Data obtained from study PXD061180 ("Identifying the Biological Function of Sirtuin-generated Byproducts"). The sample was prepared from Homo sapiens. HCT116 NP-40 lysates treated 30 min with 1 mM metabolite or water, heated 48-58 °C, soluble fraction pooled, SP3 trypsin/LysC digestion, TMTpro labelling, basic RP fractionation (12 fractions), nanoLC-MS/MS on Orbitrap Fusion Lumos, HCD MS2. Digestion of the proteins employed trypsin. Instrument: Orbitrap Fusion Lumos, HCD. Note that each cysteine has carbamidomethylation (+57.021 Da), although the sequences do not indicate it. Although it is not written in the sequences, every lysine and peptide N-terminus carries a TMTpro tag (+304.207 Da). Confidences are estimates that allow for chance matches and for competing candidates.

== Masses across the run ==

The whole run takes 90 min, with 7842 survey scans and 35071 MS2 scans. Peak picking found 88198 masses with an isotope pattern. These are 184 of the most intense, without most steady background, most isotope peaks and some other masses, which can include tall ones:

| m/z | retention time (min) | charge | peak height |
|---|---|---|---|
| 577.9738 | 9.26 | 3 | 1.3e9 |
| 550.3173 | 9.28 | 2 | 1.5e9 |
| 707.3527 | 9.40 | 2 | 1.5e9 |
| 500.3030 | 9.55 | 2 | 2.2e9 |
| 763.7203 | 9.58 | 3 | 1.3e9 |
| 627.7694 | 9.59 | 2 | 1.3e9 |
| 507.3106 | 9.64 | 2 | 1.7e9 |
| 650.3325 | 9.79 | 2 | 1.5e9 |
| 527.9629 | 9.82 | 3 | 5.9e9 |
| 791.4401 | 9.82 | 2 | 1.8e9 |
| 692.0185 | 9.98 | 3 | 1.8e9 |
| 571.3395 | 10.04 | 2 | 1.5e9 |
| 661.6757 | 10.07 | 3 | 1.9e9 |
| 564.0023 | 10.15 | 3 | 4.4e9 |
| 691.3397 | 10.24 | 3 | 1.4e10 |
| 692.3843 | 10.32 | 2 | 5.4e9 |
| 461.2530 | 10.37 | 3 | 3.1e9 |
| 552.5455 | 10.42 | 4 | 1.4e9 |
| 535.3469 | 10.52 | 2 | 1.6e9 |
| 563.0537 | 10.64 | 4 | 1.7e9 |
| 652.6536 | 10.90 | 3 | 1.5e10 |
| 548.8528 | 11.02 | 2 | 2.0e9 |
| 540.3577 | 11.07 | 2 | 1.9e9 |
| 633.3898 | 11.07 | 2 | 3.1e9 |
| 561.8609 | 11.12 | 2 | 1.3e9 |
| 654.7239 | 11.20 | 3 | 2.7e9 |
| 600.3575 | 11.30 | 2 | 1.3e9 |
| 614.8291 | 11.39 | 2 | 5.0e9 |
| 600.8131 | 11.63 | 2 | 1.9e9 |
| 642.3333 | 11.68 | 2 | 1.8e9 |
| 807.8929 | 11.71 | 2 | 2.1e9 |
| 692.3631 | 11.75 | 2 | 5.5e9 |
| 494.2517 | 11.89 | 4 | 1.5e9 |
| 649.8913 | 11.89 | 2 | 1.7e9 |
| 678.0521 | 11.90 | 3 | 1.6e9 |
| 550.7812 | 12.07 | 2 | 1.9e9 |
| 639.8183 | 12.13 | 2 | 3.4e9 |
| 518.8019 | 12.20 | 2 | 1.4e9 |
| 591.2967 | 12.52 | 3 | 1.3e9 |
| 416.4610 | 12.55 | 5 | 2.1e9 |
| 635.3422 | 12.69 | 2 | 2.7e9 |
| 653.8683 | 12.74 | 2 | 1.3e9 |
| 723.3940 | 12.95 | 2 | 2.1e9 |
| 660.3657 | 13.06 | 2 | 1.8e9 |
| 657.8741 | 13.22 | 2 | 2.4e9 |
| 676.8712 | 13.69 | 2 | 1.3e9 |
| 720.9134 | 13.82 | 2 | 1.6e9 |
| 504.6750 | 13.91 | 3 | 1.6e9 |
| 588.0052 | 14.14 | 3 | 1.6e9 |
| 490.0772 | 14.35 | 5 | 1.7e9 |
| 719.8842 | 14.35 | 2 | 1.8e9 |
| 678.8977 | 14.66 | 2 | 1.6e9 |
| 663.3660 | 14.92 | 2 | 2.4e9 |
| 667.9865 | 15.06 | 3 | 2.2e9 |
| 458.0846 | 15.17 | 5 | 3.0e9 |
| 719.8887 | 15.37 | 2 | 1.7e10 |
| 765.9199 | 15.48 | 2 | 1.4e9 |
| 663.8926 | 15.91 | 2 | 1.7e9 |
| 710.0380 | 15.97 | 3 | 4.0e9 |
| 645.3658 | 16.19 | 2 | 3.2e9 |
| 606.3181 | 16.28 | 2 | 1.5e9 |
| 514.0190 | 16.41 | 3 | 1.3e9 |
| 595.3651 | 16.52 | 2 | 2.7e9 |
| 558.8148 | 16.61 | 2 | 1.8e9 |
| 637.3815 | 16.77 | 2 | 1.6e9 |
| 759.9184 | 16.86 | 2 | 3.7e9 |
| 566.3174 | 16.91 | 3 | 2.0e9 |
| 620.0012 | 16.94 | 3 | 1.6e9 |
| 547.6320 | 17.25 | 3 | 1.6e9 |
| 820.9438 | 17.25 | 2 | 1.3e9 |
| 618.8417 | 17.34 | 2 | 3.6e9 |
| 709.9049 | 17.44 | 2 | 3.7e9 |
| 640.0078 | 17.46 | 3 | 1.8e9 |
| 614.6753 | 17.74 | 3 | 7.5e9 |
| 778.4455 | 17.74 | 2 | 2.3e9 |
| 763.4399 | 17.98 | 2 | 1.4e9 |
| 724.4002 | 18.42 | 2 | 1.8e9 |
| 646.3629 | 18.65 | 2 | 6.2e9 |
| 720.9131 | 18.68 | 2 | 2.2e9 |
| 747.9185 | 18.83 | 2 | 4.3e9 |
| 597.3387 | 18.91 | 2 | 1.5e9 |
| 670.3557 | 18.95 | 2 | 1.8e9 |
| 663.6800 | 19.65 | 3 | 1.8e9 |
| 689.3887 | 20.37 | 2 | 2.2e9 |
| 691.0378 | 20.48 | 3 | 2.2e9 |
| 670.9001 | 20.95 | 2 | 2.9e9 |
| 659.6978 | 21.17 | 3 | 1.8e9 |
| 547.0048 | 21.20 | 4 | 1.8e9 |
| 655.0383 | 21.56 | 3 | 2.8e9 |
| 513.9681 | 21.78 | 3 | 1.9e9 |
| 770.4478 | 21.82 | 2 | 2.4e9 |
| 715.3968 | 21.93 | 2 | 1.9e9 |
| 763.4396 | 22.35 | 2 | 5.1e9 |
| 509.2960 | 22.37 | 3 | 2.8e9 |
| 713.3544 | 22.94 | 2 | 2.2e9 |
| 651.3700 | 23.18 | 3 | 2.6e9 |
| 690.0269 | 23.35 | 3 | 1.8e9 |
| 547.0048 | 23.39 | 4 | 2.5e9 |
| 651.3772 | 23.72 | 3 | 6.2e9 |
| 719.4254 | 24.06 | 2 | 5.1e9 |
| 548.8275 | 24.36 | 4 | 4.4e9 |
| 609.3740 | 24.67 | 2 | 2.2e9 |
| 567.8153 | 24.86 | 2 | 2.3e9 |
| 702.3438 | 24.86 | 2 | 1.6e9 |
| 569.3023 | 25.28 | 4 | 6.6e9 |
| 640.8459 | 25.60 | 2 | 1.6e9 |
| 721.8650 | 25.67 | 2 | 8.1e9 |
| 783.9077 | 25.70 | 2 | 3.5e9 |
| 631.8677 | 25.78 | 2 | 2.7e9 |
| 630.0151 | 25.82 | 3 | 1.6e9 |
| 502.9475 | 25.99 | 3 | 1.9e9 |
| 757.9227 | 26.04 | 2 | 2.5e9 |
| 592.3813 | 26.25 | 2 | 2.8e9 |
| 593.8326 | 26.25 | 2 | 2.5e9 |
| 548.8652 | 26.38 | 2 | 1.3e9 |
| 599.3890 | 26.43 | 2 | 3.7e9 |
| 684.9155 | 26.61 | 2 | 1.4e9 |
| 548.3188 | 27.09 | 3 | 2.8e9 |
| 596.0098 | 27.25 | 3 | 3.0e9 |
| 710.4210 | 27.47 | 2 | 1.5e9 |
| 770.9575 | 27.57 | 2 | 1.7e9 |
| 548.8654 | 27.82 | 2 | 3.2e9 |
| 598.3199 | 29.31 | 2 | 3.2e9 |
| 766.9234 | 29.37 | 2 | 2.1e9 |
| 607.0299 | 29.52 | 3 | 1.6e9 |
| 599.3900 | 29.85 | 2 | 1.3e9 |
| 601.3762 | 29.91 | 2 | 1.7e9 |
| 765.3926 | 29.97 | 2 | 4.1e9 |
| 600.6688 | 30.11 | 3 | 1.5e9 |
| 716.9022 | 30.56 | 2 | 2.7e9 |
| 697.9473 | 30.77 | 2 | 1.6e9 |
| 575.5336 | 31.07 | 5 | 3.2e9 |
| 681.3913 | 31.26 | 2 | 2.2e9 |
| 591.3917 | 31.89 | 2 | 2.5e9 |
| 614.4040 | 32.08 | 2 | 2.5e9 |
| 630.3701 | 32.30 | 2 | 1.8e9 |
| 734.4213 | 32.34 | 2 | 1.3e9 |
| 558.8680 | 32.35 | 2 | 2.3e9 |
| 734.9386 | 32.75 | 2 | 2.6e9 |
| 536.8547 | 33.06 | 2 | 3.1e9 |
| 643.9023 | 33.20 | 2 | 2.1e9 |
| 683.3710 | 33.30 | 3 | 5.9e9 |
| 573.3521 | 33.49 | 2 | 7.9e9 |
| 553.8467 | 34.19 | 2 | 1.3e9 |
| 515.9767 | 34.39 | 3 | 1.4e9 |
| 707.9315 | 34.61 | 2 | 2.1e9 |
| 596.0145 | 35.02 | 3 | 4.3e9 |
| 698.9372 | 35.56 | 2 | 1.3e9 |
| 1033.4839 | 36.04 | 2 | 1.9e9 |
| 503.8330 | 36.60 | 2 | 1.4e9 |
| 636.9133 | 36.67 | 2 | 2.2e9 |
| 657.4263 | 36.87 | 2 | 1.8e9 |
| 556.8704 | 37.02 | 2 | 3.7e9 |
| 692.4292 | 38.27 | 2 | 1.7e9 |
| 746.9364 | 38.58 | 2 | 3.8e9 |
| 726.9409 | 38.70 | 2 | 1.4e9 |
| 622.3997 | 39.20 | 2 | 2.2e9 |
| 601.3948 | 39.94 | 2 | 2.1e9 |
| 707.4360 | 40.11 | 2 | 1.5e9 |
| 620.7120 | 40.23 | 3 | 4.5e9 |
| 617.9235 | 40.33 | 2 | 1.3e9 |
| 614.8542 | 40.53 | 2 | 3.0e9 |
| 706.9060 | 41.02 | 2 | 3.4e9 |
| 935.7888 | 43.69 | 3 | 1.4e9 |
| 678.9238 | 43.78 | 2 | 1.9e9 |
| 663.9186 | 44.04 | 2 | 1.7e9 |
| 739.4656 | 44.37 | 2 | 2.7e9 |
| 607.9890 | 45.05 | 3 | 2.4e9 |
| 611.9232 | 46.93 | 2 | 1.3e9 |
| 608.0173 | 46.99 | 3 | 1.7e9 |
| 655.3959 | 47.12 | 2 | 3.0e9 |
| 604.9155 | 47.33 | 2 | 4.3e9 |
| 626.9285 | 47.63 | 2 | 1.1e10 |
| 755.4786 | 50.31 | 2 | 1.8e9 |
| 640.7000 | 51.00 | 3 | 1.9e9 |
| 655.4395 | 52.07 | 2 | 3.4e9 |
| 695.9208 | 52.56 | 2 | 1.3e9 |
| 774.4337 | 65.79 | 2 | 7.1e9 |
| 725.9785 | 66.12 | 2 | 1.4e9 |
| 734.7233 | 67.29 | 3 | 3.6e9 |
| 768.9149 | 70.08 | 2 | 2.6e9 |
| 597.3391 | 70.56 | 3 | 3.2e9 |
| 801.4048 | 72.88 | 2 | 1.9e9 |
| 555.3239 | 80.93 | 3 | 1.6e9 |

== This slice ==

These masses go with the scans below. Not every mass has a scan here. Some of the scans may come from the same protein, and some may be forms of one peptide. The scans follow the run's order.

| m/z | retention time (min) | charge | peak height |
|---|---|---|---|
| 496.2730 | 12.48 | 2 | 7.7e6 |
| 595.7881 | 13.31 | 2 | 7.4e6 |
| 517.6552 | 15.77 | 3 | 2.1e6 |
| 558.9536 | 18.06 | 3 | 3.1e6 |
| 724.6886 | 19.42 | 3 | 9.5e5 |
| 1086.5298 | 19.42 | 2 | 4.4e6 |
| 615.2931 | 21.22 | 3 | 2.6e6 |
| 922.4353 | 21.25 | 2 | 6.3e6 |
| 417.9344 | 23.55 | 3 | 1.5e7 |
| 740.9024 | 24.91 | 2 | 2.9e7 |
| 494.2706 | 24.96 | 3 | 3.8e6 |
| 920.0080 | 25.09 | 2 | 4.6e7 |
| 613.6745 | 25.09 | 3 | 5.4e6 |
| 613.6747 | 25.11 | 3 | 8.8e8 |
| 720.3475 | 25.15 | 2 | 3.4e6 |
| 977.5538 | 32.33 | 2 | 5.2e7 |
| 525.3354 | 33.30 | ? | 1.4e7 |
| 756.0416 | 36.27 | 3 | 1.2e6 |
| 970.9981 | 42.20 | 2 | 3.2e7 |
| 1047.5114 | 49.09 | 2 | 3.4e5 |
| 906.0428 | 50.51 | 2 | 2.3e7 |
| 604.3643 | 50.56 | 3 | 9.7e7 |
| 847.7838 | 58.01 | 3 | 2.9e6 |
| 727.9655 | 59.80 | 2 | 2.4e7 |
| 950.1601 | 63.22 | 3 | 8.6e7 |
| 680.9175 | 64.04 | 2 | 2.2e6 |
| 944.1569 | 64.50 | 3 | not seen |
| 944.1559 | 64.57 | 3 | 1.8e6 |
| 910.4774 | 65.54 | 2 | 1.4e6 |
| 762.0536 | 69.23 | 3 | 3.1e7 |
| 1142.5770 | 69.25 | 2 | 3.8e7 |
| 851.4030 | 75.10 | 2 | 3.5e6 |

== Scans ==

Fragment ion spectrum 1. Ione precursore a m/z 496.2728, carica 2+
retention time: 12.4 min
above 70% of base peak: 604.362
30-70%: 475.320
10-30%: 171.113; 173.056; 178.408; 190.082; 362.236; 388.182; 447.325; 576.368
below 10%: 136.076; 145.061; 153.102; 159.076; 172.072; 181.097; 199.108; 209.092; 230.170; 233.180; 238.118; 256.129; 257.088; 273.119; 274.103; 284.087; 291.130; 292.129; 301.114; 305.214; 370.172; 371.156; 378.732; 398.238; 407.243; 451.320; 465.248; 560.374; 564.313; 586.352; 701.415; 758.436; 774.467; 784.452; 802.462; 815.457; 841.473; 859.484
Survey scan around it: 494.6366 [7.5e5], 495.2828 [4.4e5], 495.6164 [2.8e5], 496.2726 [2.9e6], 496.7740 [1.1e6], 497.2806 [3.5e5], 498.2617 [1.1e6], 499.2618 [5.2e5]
Matched peaks:
190.082  y2
291.130  y3
388.182  y4
362.236  b1
475.320  b2
604.362  b3
701.415  b4
802.462  b5
859.484  b6
172.072  y2-H2O
173.056  y2-NH3
273.119  y3-H2O
274.103  y3-NH3
370.172  y4-H2O
371.156  y4-NH3
586.352  b3-H2O
784.452  b5-H2O
841.473  b6-H2O
447.325  a2
576.368  a3
774.467  a5
159.076  int(TG)
171.113  int(PT-CO)
181.097  int(PT-H2O)
199.108  int(PT)
238.118  int(PTG-H2O)
256.129  int(PTG)
305.214  whole tag
Match: GIEPTGN 99%
Protein: Filamin-A (FLNA, P21333) (or a close relative)

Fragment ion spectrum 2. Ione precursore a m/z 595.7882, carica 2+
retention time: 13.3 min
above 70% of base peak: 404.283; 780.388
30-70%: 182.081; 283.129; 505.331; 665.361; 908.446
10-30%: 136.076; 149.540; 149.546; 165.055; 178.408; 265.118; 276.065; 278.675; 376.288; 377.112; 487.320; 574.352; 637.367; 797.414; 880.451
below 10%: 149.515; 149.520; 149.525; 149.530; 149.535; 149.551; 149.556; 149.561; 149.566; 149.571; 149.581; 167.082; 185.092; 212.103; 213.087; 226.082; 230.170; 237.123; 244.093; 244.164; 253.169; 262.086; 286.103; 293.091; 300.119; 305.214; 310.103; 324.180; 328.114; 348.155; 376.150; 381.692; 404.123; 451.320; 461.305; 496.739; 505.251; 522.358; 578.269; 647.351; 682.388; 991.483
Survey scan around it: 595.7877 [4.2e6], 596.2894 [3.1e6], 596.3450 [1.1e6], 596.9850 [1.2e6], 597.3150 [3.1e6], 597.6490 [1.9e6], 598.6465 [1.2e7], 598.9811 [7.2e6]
Matched peaks:
182.081  y1
283.129  y2
404.283  b1
505.331  b2
665.361  b3
780.388  b4
908.446  b5
265.118  y2-H2O
487.320  b2-H2O
647.351  b3-H2O
991.483  b6-H2O
376.288  a1
637.367  a3
880.451  a5
244.093  int(DQ)
262.086  int(TC)
276.065  int(CD)
377.112  int(TCD)
404.123  int(CDQ)
136.076  Y immonium
305.214  whole tag
Match: VTCDQTY 99%
Protein: LanC-like protein 2 (LANCL2, Q9NS86)

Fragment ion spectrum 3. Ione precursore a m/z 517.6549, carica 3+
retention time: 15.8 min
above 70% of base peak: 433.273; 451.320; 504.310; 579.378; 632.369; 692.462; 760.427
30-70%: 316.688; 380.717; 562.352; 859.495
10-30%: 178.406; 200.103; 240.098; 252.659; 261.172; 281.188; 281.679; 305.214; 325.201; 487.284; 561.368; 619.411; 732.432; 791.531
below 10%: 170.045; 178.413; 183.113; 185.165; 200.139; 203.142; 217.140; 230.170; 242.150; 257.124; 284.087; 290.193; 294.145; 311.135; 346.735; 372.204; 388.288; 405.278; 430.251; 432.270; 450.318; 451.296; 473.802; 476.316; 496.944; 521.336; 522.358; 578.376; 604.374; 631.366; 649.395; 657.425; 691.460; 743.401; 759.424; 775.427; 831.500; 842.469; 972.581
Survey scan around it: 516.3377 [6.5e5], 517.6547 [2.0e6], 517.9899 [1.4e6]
Matched peaks:
451.320  y1
579.378  y2
290.193  y2^2
692.462  y3
346.735  y3^2
791.531  y4
433.273  b1
504.310  b2
632.369  b3
760.427  b4
859.495  b5
972.581  b6
561.368  y2-H2O
562.352  y2-NH3
281.679  y2-NH3^2
487.284  b2-NH3
743.401  b4-NH3
842.469  b5-NH3
405.278  a1
476.316  a2
604.374  a3
732.432  a4
831.500  a5
200.103  int(AQ)
242.150  int(IQ)
257.124  int(QQ)
305.214  whole tag
Match: QAQQVIQK 99%
Protein: Regulatory-associated protein of mTOR (RPTOR, Q8N122)

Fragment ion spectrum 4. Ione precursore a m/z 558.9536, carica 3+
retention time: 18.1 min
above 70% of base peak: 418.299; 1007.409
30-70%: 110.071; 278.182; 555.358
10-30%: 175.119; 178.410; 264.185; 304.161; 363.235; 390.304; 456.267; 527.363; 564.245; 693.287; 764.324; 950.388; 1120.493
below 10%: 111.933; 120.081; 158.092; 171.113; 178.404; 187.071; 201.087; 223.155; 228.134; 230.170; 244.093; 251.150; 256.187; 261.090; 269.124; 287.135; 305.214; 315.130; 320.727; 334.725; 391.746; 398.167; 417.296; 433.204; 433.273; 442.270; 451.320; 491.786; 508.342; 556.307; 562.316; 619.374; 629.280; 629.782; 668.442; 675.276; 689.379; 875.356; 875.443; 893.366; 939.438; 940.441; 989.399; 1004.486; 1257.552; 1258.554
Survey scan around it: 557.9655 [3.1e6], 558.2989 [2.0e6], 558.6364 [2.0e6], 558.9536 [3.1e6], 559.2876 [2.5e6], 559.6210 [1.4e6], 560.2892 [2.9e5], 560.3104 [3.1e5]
Matched peaks:
175.119  y1
304.161  y2
433.204  y3
564.245  y4
693.287  y5
764.324  y6
893.366  y7
950.388  y8
1007.409  y9
1120.493  y10
1257.552  y11
629.280  y11^2
418.299  b1
555.358  b2
278.182  b2^2
668.442  b3
334.725  b3^2
363.235  b4^2
391.746  b5^2
456.267  b6^2
491.786  b7^2
556.307  b8^2
158.092  y1-NH3
287.135  y2-NH3
675.276  y5-H2O
875.356  y7-H2O
989.399  y9-H2O
390.304  a1
527.363  a2
171.113  int(LG)
187.071  int(GE)
201.087  int(EA)
223.155  int(HL-CO)
228.134  int(LGG)
244.093  int(GGE)
251.150  int(HL)
261.090  int(EM)
315.130  int(GGEA)
110.071  H immonium
305.214  whole tag
629.782  y11^2 isotope
1258.554  y11 isotope
Match: LHLGGEAEMEER 99%
Protein: LanC-like protein 2 (LANCL2, Q9NS86)

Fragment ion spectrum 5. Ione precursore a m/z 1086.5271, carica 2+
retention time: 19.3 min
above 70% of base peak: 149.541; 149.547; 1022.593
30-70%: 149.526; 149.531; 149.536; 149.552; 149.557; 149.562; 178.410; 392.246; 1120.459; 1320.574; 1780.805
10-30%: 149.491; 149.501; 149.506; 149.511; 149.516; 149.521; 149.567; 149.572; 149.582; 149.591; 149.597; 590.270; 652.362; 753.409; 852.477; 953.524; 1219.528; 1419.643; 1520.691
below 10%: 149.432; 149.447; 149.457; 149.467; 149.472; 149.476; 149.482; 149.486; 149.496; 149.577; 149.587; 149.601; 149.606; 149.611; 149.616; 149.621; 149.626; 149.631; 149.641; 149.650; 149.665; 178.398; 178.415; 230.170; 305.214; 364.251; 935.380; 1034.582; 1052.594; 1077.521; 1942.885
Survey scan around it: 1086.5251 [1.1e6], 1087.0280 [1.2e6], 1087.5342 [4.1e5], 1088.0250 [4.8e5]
Matched peaks:
590.270  y5
935.380  y8
1120.459  y10
1219.528  y11
1320.574  y12
1419.643  y13
1520.691  y14
1780.805  y16
392.246  b1
652.362  b3
753.409  b4
852.477  b5
953.524  b6
1052.594  b7
1034.582  b7-H2O
364.251  a1
1077.521  precursor-H2O^2
305.214  whole tag
Match: SPYTVTVGQACNPSACR 99%
Protein: Filamin-A (FLNA, P21333)

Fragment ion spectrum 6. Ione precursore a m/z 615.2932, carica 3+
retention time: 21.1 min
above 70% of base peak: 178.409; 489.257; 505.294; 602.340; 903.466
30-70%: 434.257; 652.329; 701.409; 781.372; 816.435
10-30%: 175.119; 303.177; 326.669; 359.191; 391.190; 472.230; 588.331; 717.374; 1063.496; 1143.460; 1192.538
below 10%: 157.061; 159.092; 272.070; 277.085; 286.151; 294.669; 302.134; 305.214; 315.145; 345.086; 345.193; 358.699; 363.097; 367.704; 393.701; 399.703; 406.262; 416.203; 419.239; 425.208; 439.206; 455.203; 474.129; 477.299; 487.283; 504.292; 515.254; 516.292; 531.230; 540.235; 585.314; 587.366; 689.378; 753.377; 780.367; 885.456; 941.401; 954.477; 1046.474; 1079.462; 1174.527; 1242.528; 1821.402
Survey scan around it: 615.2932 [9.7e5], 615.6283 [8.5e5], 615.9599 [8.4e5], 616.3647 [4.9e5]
Matched peaks:
175.119  y1
303.177  y2
489.257  y3
602.340  y4
701.409  y5
816.435  y6
903.466  y7
1063.496  y8
1192.538  y9
434.257  b1
505.294  b2
652.329  b3
781.372  b4
941.401  b5
1143.460  b7
1242.528  b8
286.151  y2-NH3
472.230  y3-NH3
585.314  y4-NH3
885.456  y7-H2O
1046.474  y8-NH3
1174.527  y9-H2O
487.283  b2-H2O
588.331  b3-CH4SO
717.374  b4-CH4SO
1079.462  b7-CH4SO
406.262  a1
477.299  a2
753.377  a4
277.085  int(M[+15.9949]E)
302.134  int(SDV)
315.145  int(WQ)
345.086  int(CSD-H2O)
363.097  int(CSD)
159.092  W immonium
305.214  whole tag
Match: EAM[+15.9949]ECSDVIWQR 99%
Protein: LanC-like protein 2 (LANCL2, Q9NS86)

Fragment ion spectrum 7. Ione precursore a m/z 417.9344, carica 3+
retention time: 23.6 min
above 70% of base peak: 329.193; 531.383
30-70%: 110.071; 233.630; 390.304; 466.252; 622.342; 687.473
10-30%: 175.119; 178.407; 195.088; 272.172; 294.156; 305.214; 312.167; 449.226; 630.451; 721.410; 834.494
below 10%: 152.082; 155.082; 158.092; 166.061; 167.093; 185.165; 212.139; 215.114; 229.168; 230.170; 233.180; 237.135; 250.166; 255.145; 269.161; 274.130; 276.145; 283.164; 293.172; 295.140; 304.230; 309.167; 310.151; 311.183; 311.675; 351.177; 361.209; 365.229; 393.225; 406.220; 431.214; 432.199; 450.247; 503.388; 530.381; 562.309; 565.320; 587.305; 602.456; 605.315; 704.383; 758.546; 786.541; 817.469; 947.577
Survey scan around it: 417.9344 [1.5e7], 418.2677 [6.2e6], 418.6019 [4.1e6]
Matched peaks:
175.119  y1
272.172  y2
329.193  y3
466.252  y4
233.630  y4^2
565.320  y5
283.164  y5^2
622.342  y6
311.675  y6^2
721.410  y7
361.209  y7^2
834.494  y8
531.383  b2
630.451  b3
687.473  b4
786.541  b5
158.092  y1-NH3
255.145  y2-NH3
311.183  y3-H2O
312.167  y3-NH3
449.226  y4-NH3
605.315  y6-NH3
704.383  y7-NH3
817.469  y8-NH3
390.304  a1
503.388  a2
602.456  a3
758.546  a5
155.082  int(GP)
167.093  int(HG-CO)
195.088  int(HG)
237.135  int(VH)
294.156  int(GVH)
351.177  int(GVHG)
393.225  int(VGVH)
110.071  H immonium
305.214  whole tag
Match: LLVGVHGPR 99%
Protein: Filamin-A (FLNA, P21333)

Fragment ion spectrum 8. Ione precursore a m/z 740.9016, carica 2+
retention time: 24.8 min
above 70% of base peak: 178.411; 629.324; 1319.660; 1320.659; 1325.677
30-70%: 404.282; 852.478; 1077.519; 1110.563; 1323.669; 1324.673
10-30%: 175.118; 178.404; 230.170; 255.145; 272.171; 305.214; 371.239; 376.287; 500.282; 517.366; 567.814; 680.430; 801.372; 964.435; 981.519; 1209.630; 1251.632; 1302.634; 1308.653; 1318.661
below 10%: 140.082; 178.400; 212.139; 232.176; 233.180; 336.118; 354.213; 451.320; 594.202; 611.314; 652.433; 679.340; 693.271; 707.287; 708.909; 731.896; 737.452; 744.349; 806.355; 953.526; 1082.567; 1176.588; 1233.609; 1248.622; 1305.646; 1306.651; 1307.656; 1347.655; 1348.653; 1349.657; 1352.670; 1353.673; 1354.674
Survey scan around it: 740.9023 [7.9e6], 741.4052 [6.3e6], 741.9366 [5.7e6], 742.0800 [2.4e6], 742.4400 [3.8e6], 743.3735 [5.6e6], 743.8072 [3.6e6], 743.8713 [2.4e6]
Matched peaks:
175.118  y1
272.171  y2
371.239  y3
500.282  y4
629.324  y5
744.349  y6
801.372  y7
964.435  y8
1077.519  y9
404.282  b1
517.366  b2
680.430  b3
737.452  b4
852.478  b5
981.519  b6
1110.563  b7
1209.630  b8
255.145  y2-NH3
354.213  y3-NH3
611.314  y5-H2O
376.287  a1
652.433  a3
953.526  a6
1082.567  a7
731.896  precursor-H2O^2
336.118  int(YGD)
305.214  whole tag
Match: VLYGDEEVPR 99%
Protein: Filamin-A (FLNA, P21333)

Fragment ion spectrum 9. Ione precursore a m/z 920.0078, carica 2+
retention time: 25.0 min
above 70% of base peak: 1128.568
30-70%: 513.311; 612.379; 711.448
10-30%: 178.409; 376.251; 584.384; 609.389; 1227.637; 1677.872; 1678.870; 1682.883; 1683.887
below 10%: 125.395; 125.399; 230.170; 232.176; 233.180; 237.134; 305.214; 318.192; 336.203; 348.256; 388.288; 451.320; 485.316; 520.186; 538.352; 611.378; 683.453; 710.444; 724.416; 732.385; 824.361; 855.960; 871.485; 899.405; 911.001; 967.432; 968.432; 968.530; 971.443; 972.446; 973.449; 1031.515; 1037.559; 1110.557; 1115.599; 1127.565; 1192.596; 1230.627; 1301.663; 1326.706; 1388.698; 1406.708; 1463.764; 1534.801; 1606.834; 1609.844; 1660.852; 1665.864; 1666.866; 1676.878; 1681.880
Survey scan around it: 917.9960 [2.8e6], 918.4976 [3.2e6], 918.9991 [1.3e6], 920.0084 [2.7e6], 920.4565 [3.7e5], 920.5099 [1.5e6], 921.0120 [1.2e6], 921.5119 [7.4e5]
Matched peaks:
451.320  y1
538.352  y2
609.389  y3
724.416  y4
871.485  y5
1031.515  y6
1128.568  y7
1227.637  y8
1326.706  y9
1463.764  y10
732.385  y10^2
376.251  b1
513.311  b2
612.379  b3
711.448  b4
968.530  b6
1115.599  b7
1230.627  b8
1301.663  b9
1388.698  b10
1110.557  y7-H2O
348.256  a1
485.316  a2
584.384  a3
683.453  a4
911.001  precursor-H2O^2
237.134  int(HV)
336.203  int(HVV)
520.186  int(PCFD)
305.214  whole tag
Match: AHVVPCFDASK 99%
Protein: Filamin-A (FLNA, P21333)

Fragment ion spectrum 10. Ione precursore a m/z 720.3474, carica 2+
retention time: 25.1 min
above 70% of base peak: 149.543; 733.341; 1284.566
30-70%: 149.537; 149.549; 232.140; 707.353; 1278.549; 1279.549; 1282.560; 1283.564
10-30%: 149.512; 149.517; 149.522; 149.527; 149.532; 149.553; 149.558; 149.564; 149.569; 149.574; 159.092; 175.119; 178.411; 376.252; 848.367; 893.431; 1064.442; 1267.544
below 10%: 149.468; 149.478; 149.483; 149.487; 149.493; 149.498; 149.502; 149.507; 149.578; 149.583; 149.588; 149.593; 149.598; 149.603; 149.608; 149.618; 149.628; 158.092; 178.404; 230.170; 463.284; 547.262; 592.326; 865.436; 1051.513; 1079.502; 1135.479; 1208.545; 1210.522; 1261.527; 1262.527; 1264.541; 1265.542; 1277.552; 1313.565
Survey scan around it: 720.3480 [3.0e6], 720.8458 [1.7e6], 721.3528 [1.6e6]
Matched peaks:
175.119  y1
232.140  y2
547.262  y4
733.341  y5
848.367  y6
1064.442  y8
376.252  b1
463.284  b2
592.326  b3
707.353  b4
893.431  b5
1079.502  b6
1208.545  b7
158.092  y1-NH3
865.436  a5
1051.513  a6
159.092  W immonium
Match: ASEDWWEGR 99%
Protein: SLIT-ROBO Rho GTPase-activating protein 1 (SRGAP1, Q7Z6B7) (or a close relative)

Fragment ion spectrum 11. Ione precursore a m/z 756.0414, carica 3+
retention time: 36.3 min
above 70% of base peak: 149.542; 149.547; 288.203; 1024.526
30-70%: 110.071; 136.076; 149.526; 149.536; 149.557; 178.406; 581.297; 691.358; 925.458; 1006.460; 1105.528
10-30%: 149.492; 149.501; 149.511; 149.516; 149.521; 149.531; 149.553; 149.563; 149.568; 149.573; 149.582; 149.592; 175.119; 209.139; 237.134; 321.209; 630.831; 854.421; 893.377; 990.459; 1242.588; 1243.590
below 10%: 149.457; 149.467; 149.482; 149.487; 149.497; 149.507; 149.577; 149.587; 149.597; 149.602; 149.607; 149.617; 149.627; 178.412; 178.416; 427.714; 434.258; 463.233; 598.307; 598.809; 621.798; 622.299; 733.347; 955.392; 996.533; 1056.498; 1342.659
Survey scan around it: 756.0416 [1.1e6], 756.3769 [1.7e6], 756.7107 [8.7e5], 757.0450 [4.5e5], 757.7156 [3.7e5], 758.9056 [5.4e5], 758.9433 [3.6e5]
Matched peaks:
175.119  y1
288.203  y2
733.347  y6
893.377  y7
1006.460  y8
1105.528  y9
1242.588  y10
621.798  y10^2
434.258  b1
691.358  b4
854.421  b5
925.458  b6
1024.526  b7
581.297  b8^2
630.831  b9^2
996.533  a7
209.139  int(VH-CO)
237.134  int(VH)
110.071  H immonium
136.076  Y immonium
1243.590  y10 isotope
Match: EAGEYAVHVLCNSEDIR 99%
Protein: Filamin-A (FLNA, P21333)

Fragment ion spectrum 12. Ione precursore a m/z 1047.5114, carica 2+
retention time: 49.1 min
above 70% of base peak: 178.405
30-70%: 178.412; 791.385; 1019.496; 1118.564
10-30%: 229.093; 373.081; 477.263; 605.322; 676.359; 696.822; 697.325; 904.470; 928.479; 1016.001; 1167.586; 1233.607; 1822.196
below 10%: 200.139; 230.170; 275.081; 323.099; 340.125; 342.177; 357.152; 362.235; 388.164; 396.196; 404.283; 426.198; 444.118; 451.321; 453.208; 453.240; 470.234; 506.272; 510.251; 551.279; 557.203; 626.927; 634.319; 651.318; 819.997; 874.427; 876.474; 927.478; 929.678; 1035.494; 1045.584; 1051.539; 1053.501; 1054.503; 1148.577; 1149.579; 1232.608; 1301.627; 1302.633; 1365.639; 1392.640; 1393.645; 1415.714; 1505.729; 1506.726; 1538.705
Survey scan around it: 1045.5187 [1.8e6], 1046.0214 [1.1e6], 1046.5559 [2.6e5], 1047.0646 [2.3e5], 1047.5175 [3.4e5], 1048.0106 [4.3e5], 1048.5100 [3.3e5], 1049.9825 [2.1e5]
Matched peaks:
362.235  b1
477.263  b2
605.322  b3
676.359  b4
791.385  b5
904.470  b6
1019.496  b7
1118.564  b8
1232.608  b9
1392.640  b10
1505.729  b11
876.474  a6
342.177  int(NNL)
357.152  int(QNN)
388.164  int(NCL)
470.234  int(LQNN)
1233.607  b9 isotope
1393.645  b10 isotope
1506.726  b11 isotope
Match: GDQADLDVNCLQNNLT 99%
Protein: Chondroitin sulfate proteoglycan 5 (CSPG5, O95196)

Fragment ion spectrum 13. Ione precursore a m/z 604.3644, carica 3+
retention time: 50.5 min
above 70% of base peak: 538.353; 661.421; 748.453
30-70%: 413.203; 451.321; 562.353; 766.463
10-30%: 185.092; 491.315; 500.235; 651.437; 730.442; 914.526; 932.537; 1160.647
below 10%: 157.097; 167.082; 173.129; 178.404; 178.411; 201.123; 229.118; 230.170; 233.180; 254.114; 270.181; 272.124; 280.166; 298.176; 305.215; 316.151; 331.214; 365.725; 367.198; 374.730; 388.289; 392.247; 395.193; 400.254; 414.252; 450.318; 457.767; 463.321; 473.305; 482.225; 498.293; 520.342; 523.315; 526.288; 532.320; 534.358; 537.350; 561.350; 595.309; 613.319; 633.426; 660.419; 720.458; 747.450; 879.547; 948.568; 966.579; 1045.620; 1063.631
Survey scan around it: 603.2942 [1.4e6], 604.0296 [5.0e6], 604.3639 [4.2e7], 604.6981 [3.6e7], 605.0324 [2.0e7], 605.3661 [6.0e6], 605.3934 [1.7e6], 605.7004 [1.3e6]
Matched peaks:
451.321  y1
538.353  y2
651.437  y3
766.463  y4
879.547  y5
966.579  y6
1063.631  y7
532.320  y7^2
392.247  b1
491.315  b2
562.353  b3
661.421  b4
748.453  b5
932.537  b7
1045.620  b8
1160.647  b9
520.342  y2-H2O
633.426  y3-H2O
374.730  y4-H2O^2
948.568  y6-H2O
523.315  y7-H2O^2
473.305  b2-H2O
730.442  b5-H2O
914.526  b7-H2O
463.321  a2
534.358  a3
720.458  a5
157.097  int(SP-CO)
167.082  int(SP-H2O)
173.129  int(SL-CO)
185.092  int(SP)
201.123  int(SL)
229.118  int(LD)
254.114  int(SPS-H2O)
270.181  int(VAV)
272.124  int(SPS)
280.166  int(PSL-H2O)
298.176  int(PSL)
316.151  int(SLD)
413.203  int(PSLD)
526.288  int(PSLDL)
613.319  int(PSLDLS)
305.215  whole tag
Match: SVAVSPSLDLSK 99%
Protein: Filamin-A (FLNA, P21333)

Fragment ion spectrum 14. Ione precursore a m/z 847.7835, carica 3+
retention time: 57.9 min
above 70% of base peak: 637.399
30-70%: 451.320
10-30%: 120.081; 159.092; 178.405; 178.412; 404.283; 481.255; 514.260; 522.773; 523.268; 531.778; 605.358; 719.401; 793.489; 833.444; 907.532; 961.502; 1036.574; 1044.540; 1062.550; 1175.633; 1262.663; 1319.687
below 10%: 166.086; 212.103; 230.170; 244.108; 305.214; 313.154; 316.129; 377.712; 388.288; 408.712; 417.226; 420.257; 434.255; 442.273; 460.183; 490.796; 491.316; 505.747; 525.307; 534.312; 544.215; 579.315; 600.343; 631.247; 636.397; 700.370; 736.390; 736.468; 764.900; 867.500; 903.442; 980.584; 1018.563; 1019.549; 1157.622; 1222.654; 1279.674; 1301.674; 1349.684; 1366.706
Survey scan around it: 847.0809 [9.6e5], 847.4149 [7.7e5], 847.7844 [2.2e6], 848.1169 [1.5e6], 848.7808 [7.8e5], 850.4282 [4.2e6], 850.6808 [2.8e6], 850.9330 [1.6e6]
Matched peaks:
451.320  y1
637.399  y2
736.468  y3
793.489  y4
907.532  y5
1036.574  y6
1222.654  y7
1279.674  y8
1366.706  y9
404.283  b1
491.316  b2
605.358  b3
719.401  b4
833.444  b5
961.502  b6
1062.550  b7
1175.633  b8
1262.663  b9
1319.687  b10
1018.563  y6-H2O
1019.549  y6-NH3
1349.684  y9-NH3
1044.540  b7-H2O
1157.622  b8-H2O
1301.674  b10-H2O
244.108  int(GW)
316.129  int(WE)
460.183  int(SGWE)
159.092  W immonium
305.214  whole tag
Match: VSNNNQTISGWENGVWK 99%
Protein: Peptide-N(4)-(N-acetyl-beta-glucosaminyl)asparagine amidase (NGLY1, Q96IV0)

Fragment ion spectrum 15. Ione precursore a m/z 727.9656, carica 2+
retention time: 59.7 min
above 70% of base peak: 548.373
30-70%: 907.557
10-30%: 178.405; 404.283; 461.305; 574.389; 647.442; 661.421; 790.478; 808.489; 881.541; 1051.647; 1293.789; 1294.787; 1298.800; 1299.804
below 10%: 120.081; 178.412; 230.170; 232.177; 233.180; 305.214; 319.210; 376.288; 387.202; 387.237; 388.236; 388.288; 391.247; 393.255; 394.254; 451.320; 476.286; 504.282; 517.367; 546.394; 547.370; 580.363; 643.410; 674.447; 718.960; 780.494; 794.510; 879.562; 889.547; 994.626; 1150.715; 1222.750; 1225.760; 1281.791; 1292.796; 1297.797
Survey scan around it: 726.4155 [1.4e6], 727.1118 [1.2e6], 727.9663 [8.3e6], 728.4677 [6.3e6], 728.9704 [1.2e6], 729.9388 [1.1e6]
Matched peaks:
451.320  y1
548.373  y2
647.442  y3
794.510  y4
881.541  y5
994.626  y6
1051.647  y7
404.283  b1
461.305  b2
574.389  b3
661.421  b4
808.489  b5
907.557  b6
643.410  b4-H2O
790.478  b5-H2O
889.547  b6-H2O
376.288  a1
546.394  a3
780.494  a5
879.562  a6
718.960  precursor-H2O^2
120.081  F immonium
305.214  whole tag
Match: VGISFVPK 99%
Protein: Filamin-A (FLNA, P21333)

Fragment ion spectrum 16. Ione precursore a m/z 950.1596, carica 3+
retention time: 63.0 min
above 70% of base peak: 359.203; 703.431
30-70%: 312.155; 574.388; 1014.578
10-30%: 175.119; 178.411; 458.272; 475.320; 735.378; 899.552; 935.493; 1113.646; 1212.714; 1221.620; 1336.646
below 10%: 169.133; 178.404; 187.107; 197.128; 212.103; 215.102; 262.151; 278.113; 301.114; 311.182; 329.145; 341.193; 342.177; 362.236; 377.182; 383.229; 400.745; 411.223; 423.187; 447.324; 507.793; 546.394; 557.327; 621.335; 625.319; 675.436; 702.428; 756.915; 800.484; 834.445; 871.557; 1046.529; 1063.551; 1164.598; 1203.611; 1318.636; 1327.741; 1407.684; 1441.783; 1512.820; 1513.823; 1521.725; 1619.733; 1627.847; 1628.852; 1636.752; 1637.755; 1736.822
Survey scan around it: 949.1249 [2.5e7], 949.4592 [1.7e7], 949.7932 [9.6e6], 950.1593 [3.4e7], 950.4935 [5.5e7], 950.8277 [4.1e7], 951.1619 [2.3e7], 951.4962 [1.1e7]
Matched peaks:
175.119  y1
262.151  y2
359.203  y3
458.272  y4
621.335  y5
735.378  y6
834.445  y7
935.493  y8
1063.551  y9
1164.598  y10
1221.620  y11
1336.646  y12
1407.684  y13
1521.725  y14
1636.752  y15
362.236  b1
475.320  b2
574.388  b3
703.431  b4
800.484  b5
899.552  b6
1014.578  b7
1113.646  b8
1212.714  b9
1327.741  b10
1441.783  b11
1512.820  b12
1627.847  b13
341.193  y3-H2O
342.177  y3-NH3
1046.529  y9-NH3
1203.611  y11-H2O
1318.636  y12-H2O
1619.733  y15-NH3
447.324  a2
546.394  a3
675.436  a4
871.557  a6
169.133  int(PV-CO)
187.107  int(VD-CO)
197.128  int(PV)
215.102  int(VD)
278.113  int(NY)
301.114  int(DNA)
312.155  int(PVD)
329.145  int(VDN)
377.182  int(VNY)
411.223  int(PVDV)
625.319  int(PVDVVD)
1513.823  b12 isotope
1628.852  b13 isotope
1637.755  y15 isotope
Match: GLVEPVDVVDNADGTQTVNYVPSR 99%
Protein: Filamin-A (FLNA, P21333)

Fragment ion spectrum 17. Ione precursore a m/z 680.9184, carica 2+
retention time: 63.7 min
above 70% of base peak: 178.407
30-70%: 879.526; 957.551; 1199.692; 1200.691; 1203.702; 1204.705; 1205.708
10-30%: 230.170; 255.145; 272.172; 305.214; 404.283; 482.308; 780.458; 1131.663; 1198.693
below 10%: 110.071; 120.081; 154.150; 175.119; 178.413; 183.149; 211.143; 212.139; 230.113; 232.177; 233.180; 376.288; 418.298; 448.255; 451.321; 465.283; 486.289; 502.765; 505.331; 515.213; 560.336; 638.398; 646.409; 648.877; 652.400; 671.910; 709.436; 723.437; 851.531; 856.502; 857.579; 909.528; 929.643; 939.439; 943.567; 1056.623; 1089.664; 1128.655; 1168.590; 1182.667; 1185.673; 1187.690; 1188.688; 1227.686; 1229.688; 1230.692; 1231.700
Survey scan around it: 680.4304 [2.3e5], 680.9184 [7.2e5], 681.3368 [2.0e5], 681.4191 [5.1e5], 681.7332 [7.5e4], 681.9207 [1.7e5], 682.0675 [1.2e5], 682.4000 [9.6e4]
Matched peaks:
175.119  y1
272.172  y2
482.308  y4
638.398  y6
709.436  y7
856.502  y8
957.551  y9
404.283  b1
505.331  b2
652.400  b3
723.437  b4
780.458  b5
879.526  b6
1089.664  b8
255.145  y2-NH3
465.283  y4-NH3
376.288  a1
851.531  a6
671.910  precursor-H2O^2
120.081  F immonium
305.214  whole tag
Match: VTFAGVPIPR 99%
Protein: Filamin-A (FLNA, P21333)

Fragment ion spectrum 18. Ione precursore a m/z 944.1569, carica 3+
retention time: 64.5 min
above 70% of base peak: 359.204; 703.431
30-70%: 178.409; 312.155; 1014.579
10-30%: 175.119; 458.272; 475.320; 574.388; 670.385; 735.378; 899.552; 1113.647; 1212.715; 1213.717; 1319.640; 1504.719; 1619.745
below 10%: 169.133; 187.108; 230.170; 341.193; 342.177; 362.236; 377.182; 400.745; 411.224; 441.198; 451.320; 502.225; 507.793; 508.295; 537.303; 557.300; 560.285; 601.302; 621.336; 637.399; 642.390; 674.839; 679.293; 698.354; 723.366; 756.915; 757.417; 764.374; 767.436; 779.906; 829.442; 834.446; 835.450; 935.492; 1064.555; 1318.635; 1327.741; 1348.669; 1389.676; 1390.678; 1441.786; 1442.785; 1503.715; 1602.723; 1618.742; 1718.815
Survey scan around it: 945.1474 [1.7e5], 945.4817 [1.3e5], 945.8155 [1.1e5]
Matched peaks:
175.119  y1
359.204  y3
458.272  y4
621.336  y5
735.378  y6
834.446  y7
935.492  y8
1318.635  y12
1389.676  y13
1503.715  y14
1618.742  y15
362.236  b1
475.320  b2
574.388  b3
703.431  b4
899.552  b6
1014.579  b7
1113.647  b8
1212.715  b9
1327.741  b10
1441.786  b11
341.193  y3-H2O
342.177  y3-NH3
312.155  int(PVD)
377.182  int(VNY)
411.224  int(PVDV)
441.198  int(EPVD)
835.450  y7 isotope
1213.717  b9 isotope
1319.640  y12 isotope
1390.678  y13 isotope
1442.785  b11 isotope
Match: GLVEPVDVVDNAD[-18.0106]GTQTVNYVPSR 45% / GLVEPVDVVDNADGT[-18.0106]QTVNYVPSR 40%
The doubt is over which residue is modified.
Protein: Filamin-A (FLNA, P21333)

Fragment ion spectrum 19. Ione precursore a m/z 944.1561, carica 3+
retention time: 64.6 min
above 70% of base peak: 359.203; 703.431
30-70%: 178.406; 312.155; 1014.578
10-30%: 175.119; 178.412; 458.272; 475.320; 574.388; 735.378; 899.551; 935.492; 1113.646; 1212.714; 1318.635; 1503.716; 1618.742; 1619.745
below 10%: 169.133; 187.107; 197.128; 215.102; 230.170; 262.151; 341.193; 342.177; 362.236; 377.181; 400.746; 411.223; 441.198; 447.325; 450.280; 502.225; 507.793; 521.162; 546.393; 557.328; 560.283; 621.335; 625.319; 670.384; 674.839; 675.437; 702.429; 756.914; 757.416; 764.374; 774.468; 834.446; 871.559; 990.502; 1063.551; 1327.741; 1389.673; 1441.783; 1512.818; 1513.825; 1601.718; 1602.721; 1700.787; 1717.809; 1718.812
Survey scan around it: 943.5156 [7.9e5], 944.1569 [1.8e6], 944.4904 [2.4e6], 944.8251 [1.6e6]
Matched peaks:
175.119  y1
262.151  y2
359.203  y3
458.272  y4
621.335  y5
735.378  y6
834.446  y7
935.492  y8
1063.551  y9
1318.635  y12
1389.673  y13
1503.716  y14
1618.742  y15
1717.809  y16
362.236  b1
475.320  b2
574.388  b3
703.431  b4
899.551  b6
1014.578  b7
1113.646  b8
1212.714  b9
1327.741  b10
1441.783  b11
1512.818  b12
341.193  y3-H2O
342.177  y3-NH3
1601.718  y15-NH3
1700.787  y16-NH3
447.325  a2
546.393  a3
675.437  a4
871.559  a6
169.133  int(PV-CO)
187.107  int(VD-CO)
197.128  int(PV)
215.102  int(VD)
312.155  int(PVD)
377.181  int(VNY)
411.223  int(PVDV)
441.198  int(EPVD)
625.319  int(PVDVVD)
1513.825  b12 isotope
1602.721  y15-NH3 isotope
1619.745  y15 isotope
1718.812  y16 isotope
Match: GLVEPVDVVDNAD[-18.0106]GTQTVNYVPSR 50% / GLVEPVDVVDNADGT[-18.0106]QTVNYVPSR 40%
The doubt is over which residue is modified.
Protein: Filamin-A (FLNA, P21333)

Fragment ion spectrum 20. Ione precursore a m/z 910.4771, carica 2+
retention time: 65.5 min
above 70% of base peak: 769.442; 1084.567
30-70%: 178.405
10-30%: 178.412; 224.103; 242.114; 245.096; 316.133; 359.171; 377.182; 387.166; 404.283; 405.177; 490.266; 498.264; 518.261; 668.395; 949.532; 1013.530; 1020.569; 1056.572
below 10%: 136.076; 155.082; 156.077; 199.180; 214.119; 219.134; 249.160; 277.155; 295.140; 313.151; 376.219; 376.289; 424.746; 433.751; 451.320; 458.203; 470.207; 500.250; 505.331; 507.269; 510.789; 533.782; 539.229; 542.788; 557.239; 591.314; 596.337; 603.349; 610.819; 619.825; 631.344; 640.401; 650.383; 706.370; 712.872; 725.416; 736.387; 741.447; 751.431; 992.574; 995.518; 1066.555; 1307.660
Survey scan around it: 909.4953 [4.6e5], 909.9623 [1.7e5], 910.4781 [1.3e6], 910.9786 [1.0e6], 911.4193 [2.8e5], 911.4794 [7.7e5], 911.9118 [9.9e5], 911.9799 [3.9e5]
Matched peaks:
219.134  y2
736.387  y7
404.283  b1
505.331  b2
668.395  b3
769.442  b4
1013.530  b6
1084.567  b7
650.383  b3-H2O
751.431  b4-H2O
949.532  b6-CH4SO
995.518  b6-H2O
1020.569  b7-CH4SO
1066.555  b7-H2O
1307.660  b10-H2O
376.289  a1
640.401  a3
741.447  a4
1056.572  a7
155.082  int(PG)
224.103  int(PGS-H2O)
242.114  int(PGS)
245.096  int(PM[+15.9949])
249.160  int(YL-CO)
277.155  int(YL)
313.151  int(APGS)
316.133  int(PM[+15.9949]A)
405.177  int(PGSY)
470.207  int(PM[+15.9949]APG)
518.261  int(PGSYL)
557.239  int(PM[+15.9949]APGS)
631.344  int(PGSYLI)
136.076  Y immonium
Match: VTYTPM[+15.9949]APGSYLIS 99%
Protein: Filamin-A (FLNA, P21333)

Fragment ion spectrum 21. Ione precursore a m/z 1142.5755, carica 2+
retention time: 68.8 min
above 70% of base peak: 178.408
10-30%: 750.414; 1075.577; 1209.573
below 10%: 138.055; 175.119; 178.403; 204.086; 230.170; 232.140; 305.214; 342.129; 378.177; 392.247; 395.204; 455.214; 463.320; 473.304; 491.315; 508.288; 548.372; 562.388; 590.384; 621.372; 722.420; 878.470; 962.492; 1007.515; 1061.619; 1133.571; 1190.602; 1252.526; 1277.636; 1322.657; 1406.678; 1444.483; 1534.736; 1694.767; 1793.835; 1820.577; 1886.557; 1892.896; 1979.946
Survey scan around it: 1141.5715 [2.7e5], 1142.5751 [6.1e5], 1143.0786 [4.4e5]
Matched peaks:
175.119  y1
232.140  y2
395.204  y3
508.288  y4
621.372  y5
962.492  y8
1075.577  y9
1190.602  y10
1277.636  y11
1406.678  y12
1694.767  y14
1793.835  y15
1892.896  y16
392.247  b1
491.315  b2
590.384  b3
750.414  b4
878.470  b5
1007.515  b6
1209.573  b8
1322.657  b9
1534.736  b11
378.177  y3-NH3
473.304  b2-H2O
463.320  a2
562.388  a3
722.420  a4
1133.571  precursor-H2O^2
342.129  int(PDE)
455.214  int(LPDE)
305.214  whole tag
Match: SVVCQESDLPDELLYGR 99%
Protein: LanC-like protein 2 (LANCL2, Q9NS86)

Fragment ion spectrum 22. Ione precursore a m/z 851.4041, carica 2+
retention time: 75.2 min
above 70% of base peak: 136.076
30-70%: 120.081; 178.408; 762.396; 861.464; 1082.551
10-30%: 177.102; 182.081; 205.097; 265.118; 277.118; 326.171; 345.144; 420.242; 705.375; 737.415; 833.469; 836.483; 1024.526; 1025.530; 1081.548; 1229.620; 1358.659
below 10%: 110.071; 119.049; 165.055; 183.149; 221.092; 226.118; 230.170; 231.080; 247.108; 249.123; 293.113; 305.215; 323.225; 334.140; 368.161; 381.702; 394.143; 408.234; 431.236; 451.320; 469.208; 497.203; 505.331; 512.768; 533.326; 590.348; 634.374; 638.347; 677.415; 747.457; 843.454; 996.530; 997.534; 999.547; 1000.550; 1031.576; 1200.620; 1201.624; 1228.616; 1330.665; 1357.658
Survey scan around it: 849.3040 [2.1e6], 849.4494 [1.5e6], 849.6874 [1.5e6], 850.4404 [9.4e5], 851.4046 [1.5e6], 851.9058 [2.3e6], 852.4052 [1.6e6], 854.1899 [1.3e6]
Matched peaks:
182.081  y1
345.144  y2
420.242  b1
533.326  b2
590.348  b3
705.375  b4
762.396  b5
861.464  b6
1024.526  b7
1081.548  b8
1228.616  b9
1357.658  b10
843.454  b6-H2O
505.331  a2
833.469  a6
996.530  a7
1200.620  a9
177.102  int(GF-CO)
205.097  int(GF)
221.092  int(YG)
249.123  int(FE-CO)
265.118  int(EY-CO)
277.118  int(FE)
293.113  int(EY)
334.140  int(GFE)
368.161  int(YGF)
497.203  int(YGFE)
120.081  F immonium
136.076  Y immonium
305.215  whole tag
1025.530  b7 isotope
1082.551  b8 isotope
Match: DLGDGVYGFEYY 99%
Protein: Filamin-A (FLNA, P21333)

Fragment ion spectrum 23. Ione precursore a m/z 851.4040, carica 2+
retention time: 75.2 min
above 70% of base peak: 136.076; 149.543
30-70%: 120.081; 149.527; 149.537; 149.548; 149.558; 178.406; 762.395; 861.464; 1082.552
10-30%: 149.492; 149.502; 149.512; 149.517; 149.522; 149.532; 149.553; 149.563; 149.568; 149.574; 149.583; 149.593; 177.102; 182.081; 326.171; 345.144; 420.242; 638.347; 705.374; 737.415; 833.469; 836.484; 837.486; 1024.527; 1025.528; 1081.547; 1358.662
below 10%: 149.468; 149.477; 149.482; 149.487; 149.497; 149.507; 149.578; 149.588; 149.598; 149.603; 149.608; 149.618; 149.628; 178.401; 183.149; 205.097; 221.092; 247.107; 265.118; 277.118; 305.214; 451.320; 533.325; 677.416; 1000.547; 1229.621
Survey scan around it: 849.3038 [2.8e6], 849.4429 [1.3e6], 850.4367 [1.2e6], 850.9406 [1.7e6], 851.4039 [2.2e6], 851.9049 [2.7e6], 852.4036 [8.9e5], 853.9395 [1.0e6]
Same precursor as scan 22 and at about the same time. The peaks in common include scan 22's b2, b4, b5, b6, b7, b8, y1 and y2.
Matched peaks:
182.081  y1
345.144  y2
420.242  b1
533.325  b2
705.374  b4
762.395  b5
861.464  b6
1024.527  b7
1081.547  b8
833.469  a6
120.081  F immonium
136.076  Y immonium
305.214  whole tag
1025.528  b7 isotope
1082.552  b8 isotope
Match: DLGDGVYGFEYY 99%
Protein: Filamin-A (FLNA, P21333)

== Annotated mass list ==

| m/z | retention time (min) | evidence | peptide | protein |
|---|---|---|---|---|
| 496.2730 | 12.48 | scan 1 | GIEPTGN | FLNA (or a close relative) |
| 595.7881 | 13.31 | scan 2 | VTCDQTY | LANCL2 |
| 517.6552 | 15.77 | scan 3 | QAQQVIQK | RPTOR |
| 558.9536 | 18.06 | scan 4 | LHLGGEAEMEER | LANCL2 |
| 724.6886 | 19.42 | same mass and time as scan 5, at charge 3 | SPYTVTVGQACNPSACR | FLNA |
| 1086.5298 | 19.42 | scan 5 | SPYTVTVGQACNPSACR | FLNA |
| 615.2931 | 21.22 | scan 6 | EAM[+15.9949]ECSDVIWQR | LANCL2 |
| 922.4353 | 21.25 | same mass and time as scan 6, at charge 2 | EAM[+15.9949]ECSDVIWQR | LANCL2 |
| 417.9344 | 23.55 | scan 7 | LLVGVHGPR | FLNA |
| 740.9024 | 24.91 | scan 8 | VLYGDEEVPR | FLNA |
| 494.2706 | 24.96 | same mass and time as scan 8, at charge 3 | VLYGDEEVPR | FLNA |
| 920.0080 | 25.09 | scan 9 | AHVVPCFDASK | FLNA |
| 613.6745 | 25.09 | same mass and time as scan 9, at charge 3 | AHVVPCFDASK | FLNA |
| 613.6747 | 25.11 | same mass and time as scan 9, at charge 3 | AHVVPCFDASK | FLNA |
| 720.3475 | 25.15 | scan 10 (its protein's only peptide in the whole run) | ASEDWWEGR | SRGAP1 (or a close relative) (rests on one peptide) |
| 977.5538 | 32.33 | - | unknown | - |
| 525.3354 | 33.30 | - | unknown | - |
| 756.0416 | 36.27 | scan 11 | EAGEYAVHVLCNSEDIR | FLNA |
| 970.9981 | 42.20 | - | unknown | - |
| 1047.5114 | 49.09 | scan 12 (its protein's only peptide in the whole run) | GDQADLDVNCLQNNLT | CSPG5 (rests on one peptide) |
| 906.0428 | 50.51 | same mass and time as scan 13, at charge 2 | SVAVSPSLDLSK | FLNA |
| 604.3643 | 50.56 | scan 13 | SVAVSPSLDLSK | FLNA |
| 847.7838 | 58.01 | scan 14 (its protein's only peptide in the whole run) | VSNNNQTISGWENGVWK | NGLY1 (rests on one peptide) |
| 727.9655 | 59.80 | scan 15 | VGISFVPK | FLNA |
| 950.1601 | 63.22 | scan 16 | GLVEPVDVVDNADGTQTVNYVPSR | FLNA |
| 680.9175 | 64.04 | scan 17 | VTFAGVPIPR | FLNA |
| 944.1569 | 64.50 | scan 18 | GLVEPVDVVDNAD[-18.0106]GTQTVNYVPSR (site uncertain) | FLNA |
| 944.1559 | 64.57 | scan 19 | GLVEPVDVVDNAD[-18.0106]GTQTVNYVPSR (site uncertain) | FLNA |
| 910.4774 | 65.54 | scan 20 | VTYTPM[+15.9949]APGSYLIS | FLNA |
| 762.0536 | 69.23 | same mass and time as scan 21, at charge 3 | SVVCQESDLPDELLYGR | LANCL2 |
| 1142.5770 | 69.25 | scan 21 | SVVCQESDLPDELLYGR | LANCL2 |
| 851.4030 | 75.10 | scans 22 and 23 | DLGDGVYGFEYY | FLNA |

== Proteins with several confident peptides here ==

- Scans 1, 5, 7, 8, 9, 11, 13, 15, 16, 17, 18, 19, 20, 22 and 23: 12 peptides of Filamin-A (FLNA, P21333). These scans cover residues 290-296, 458-484, 532-543, 639-655, 962-973, 1152-1162, 1492-1515, 1523-1532, 2007-2014, 2485-2498 and 2590-2598 of its 2647 residues. 1 of the peptides could also come from a close relative.
- Scans 2, 4, 6 and 21: 4 peptides of LanC-like protein 2 (LANCL2, Q9NS86). These scans cover residues 11-22, 119-125, 184-200 and 346-357 of its 450 residues.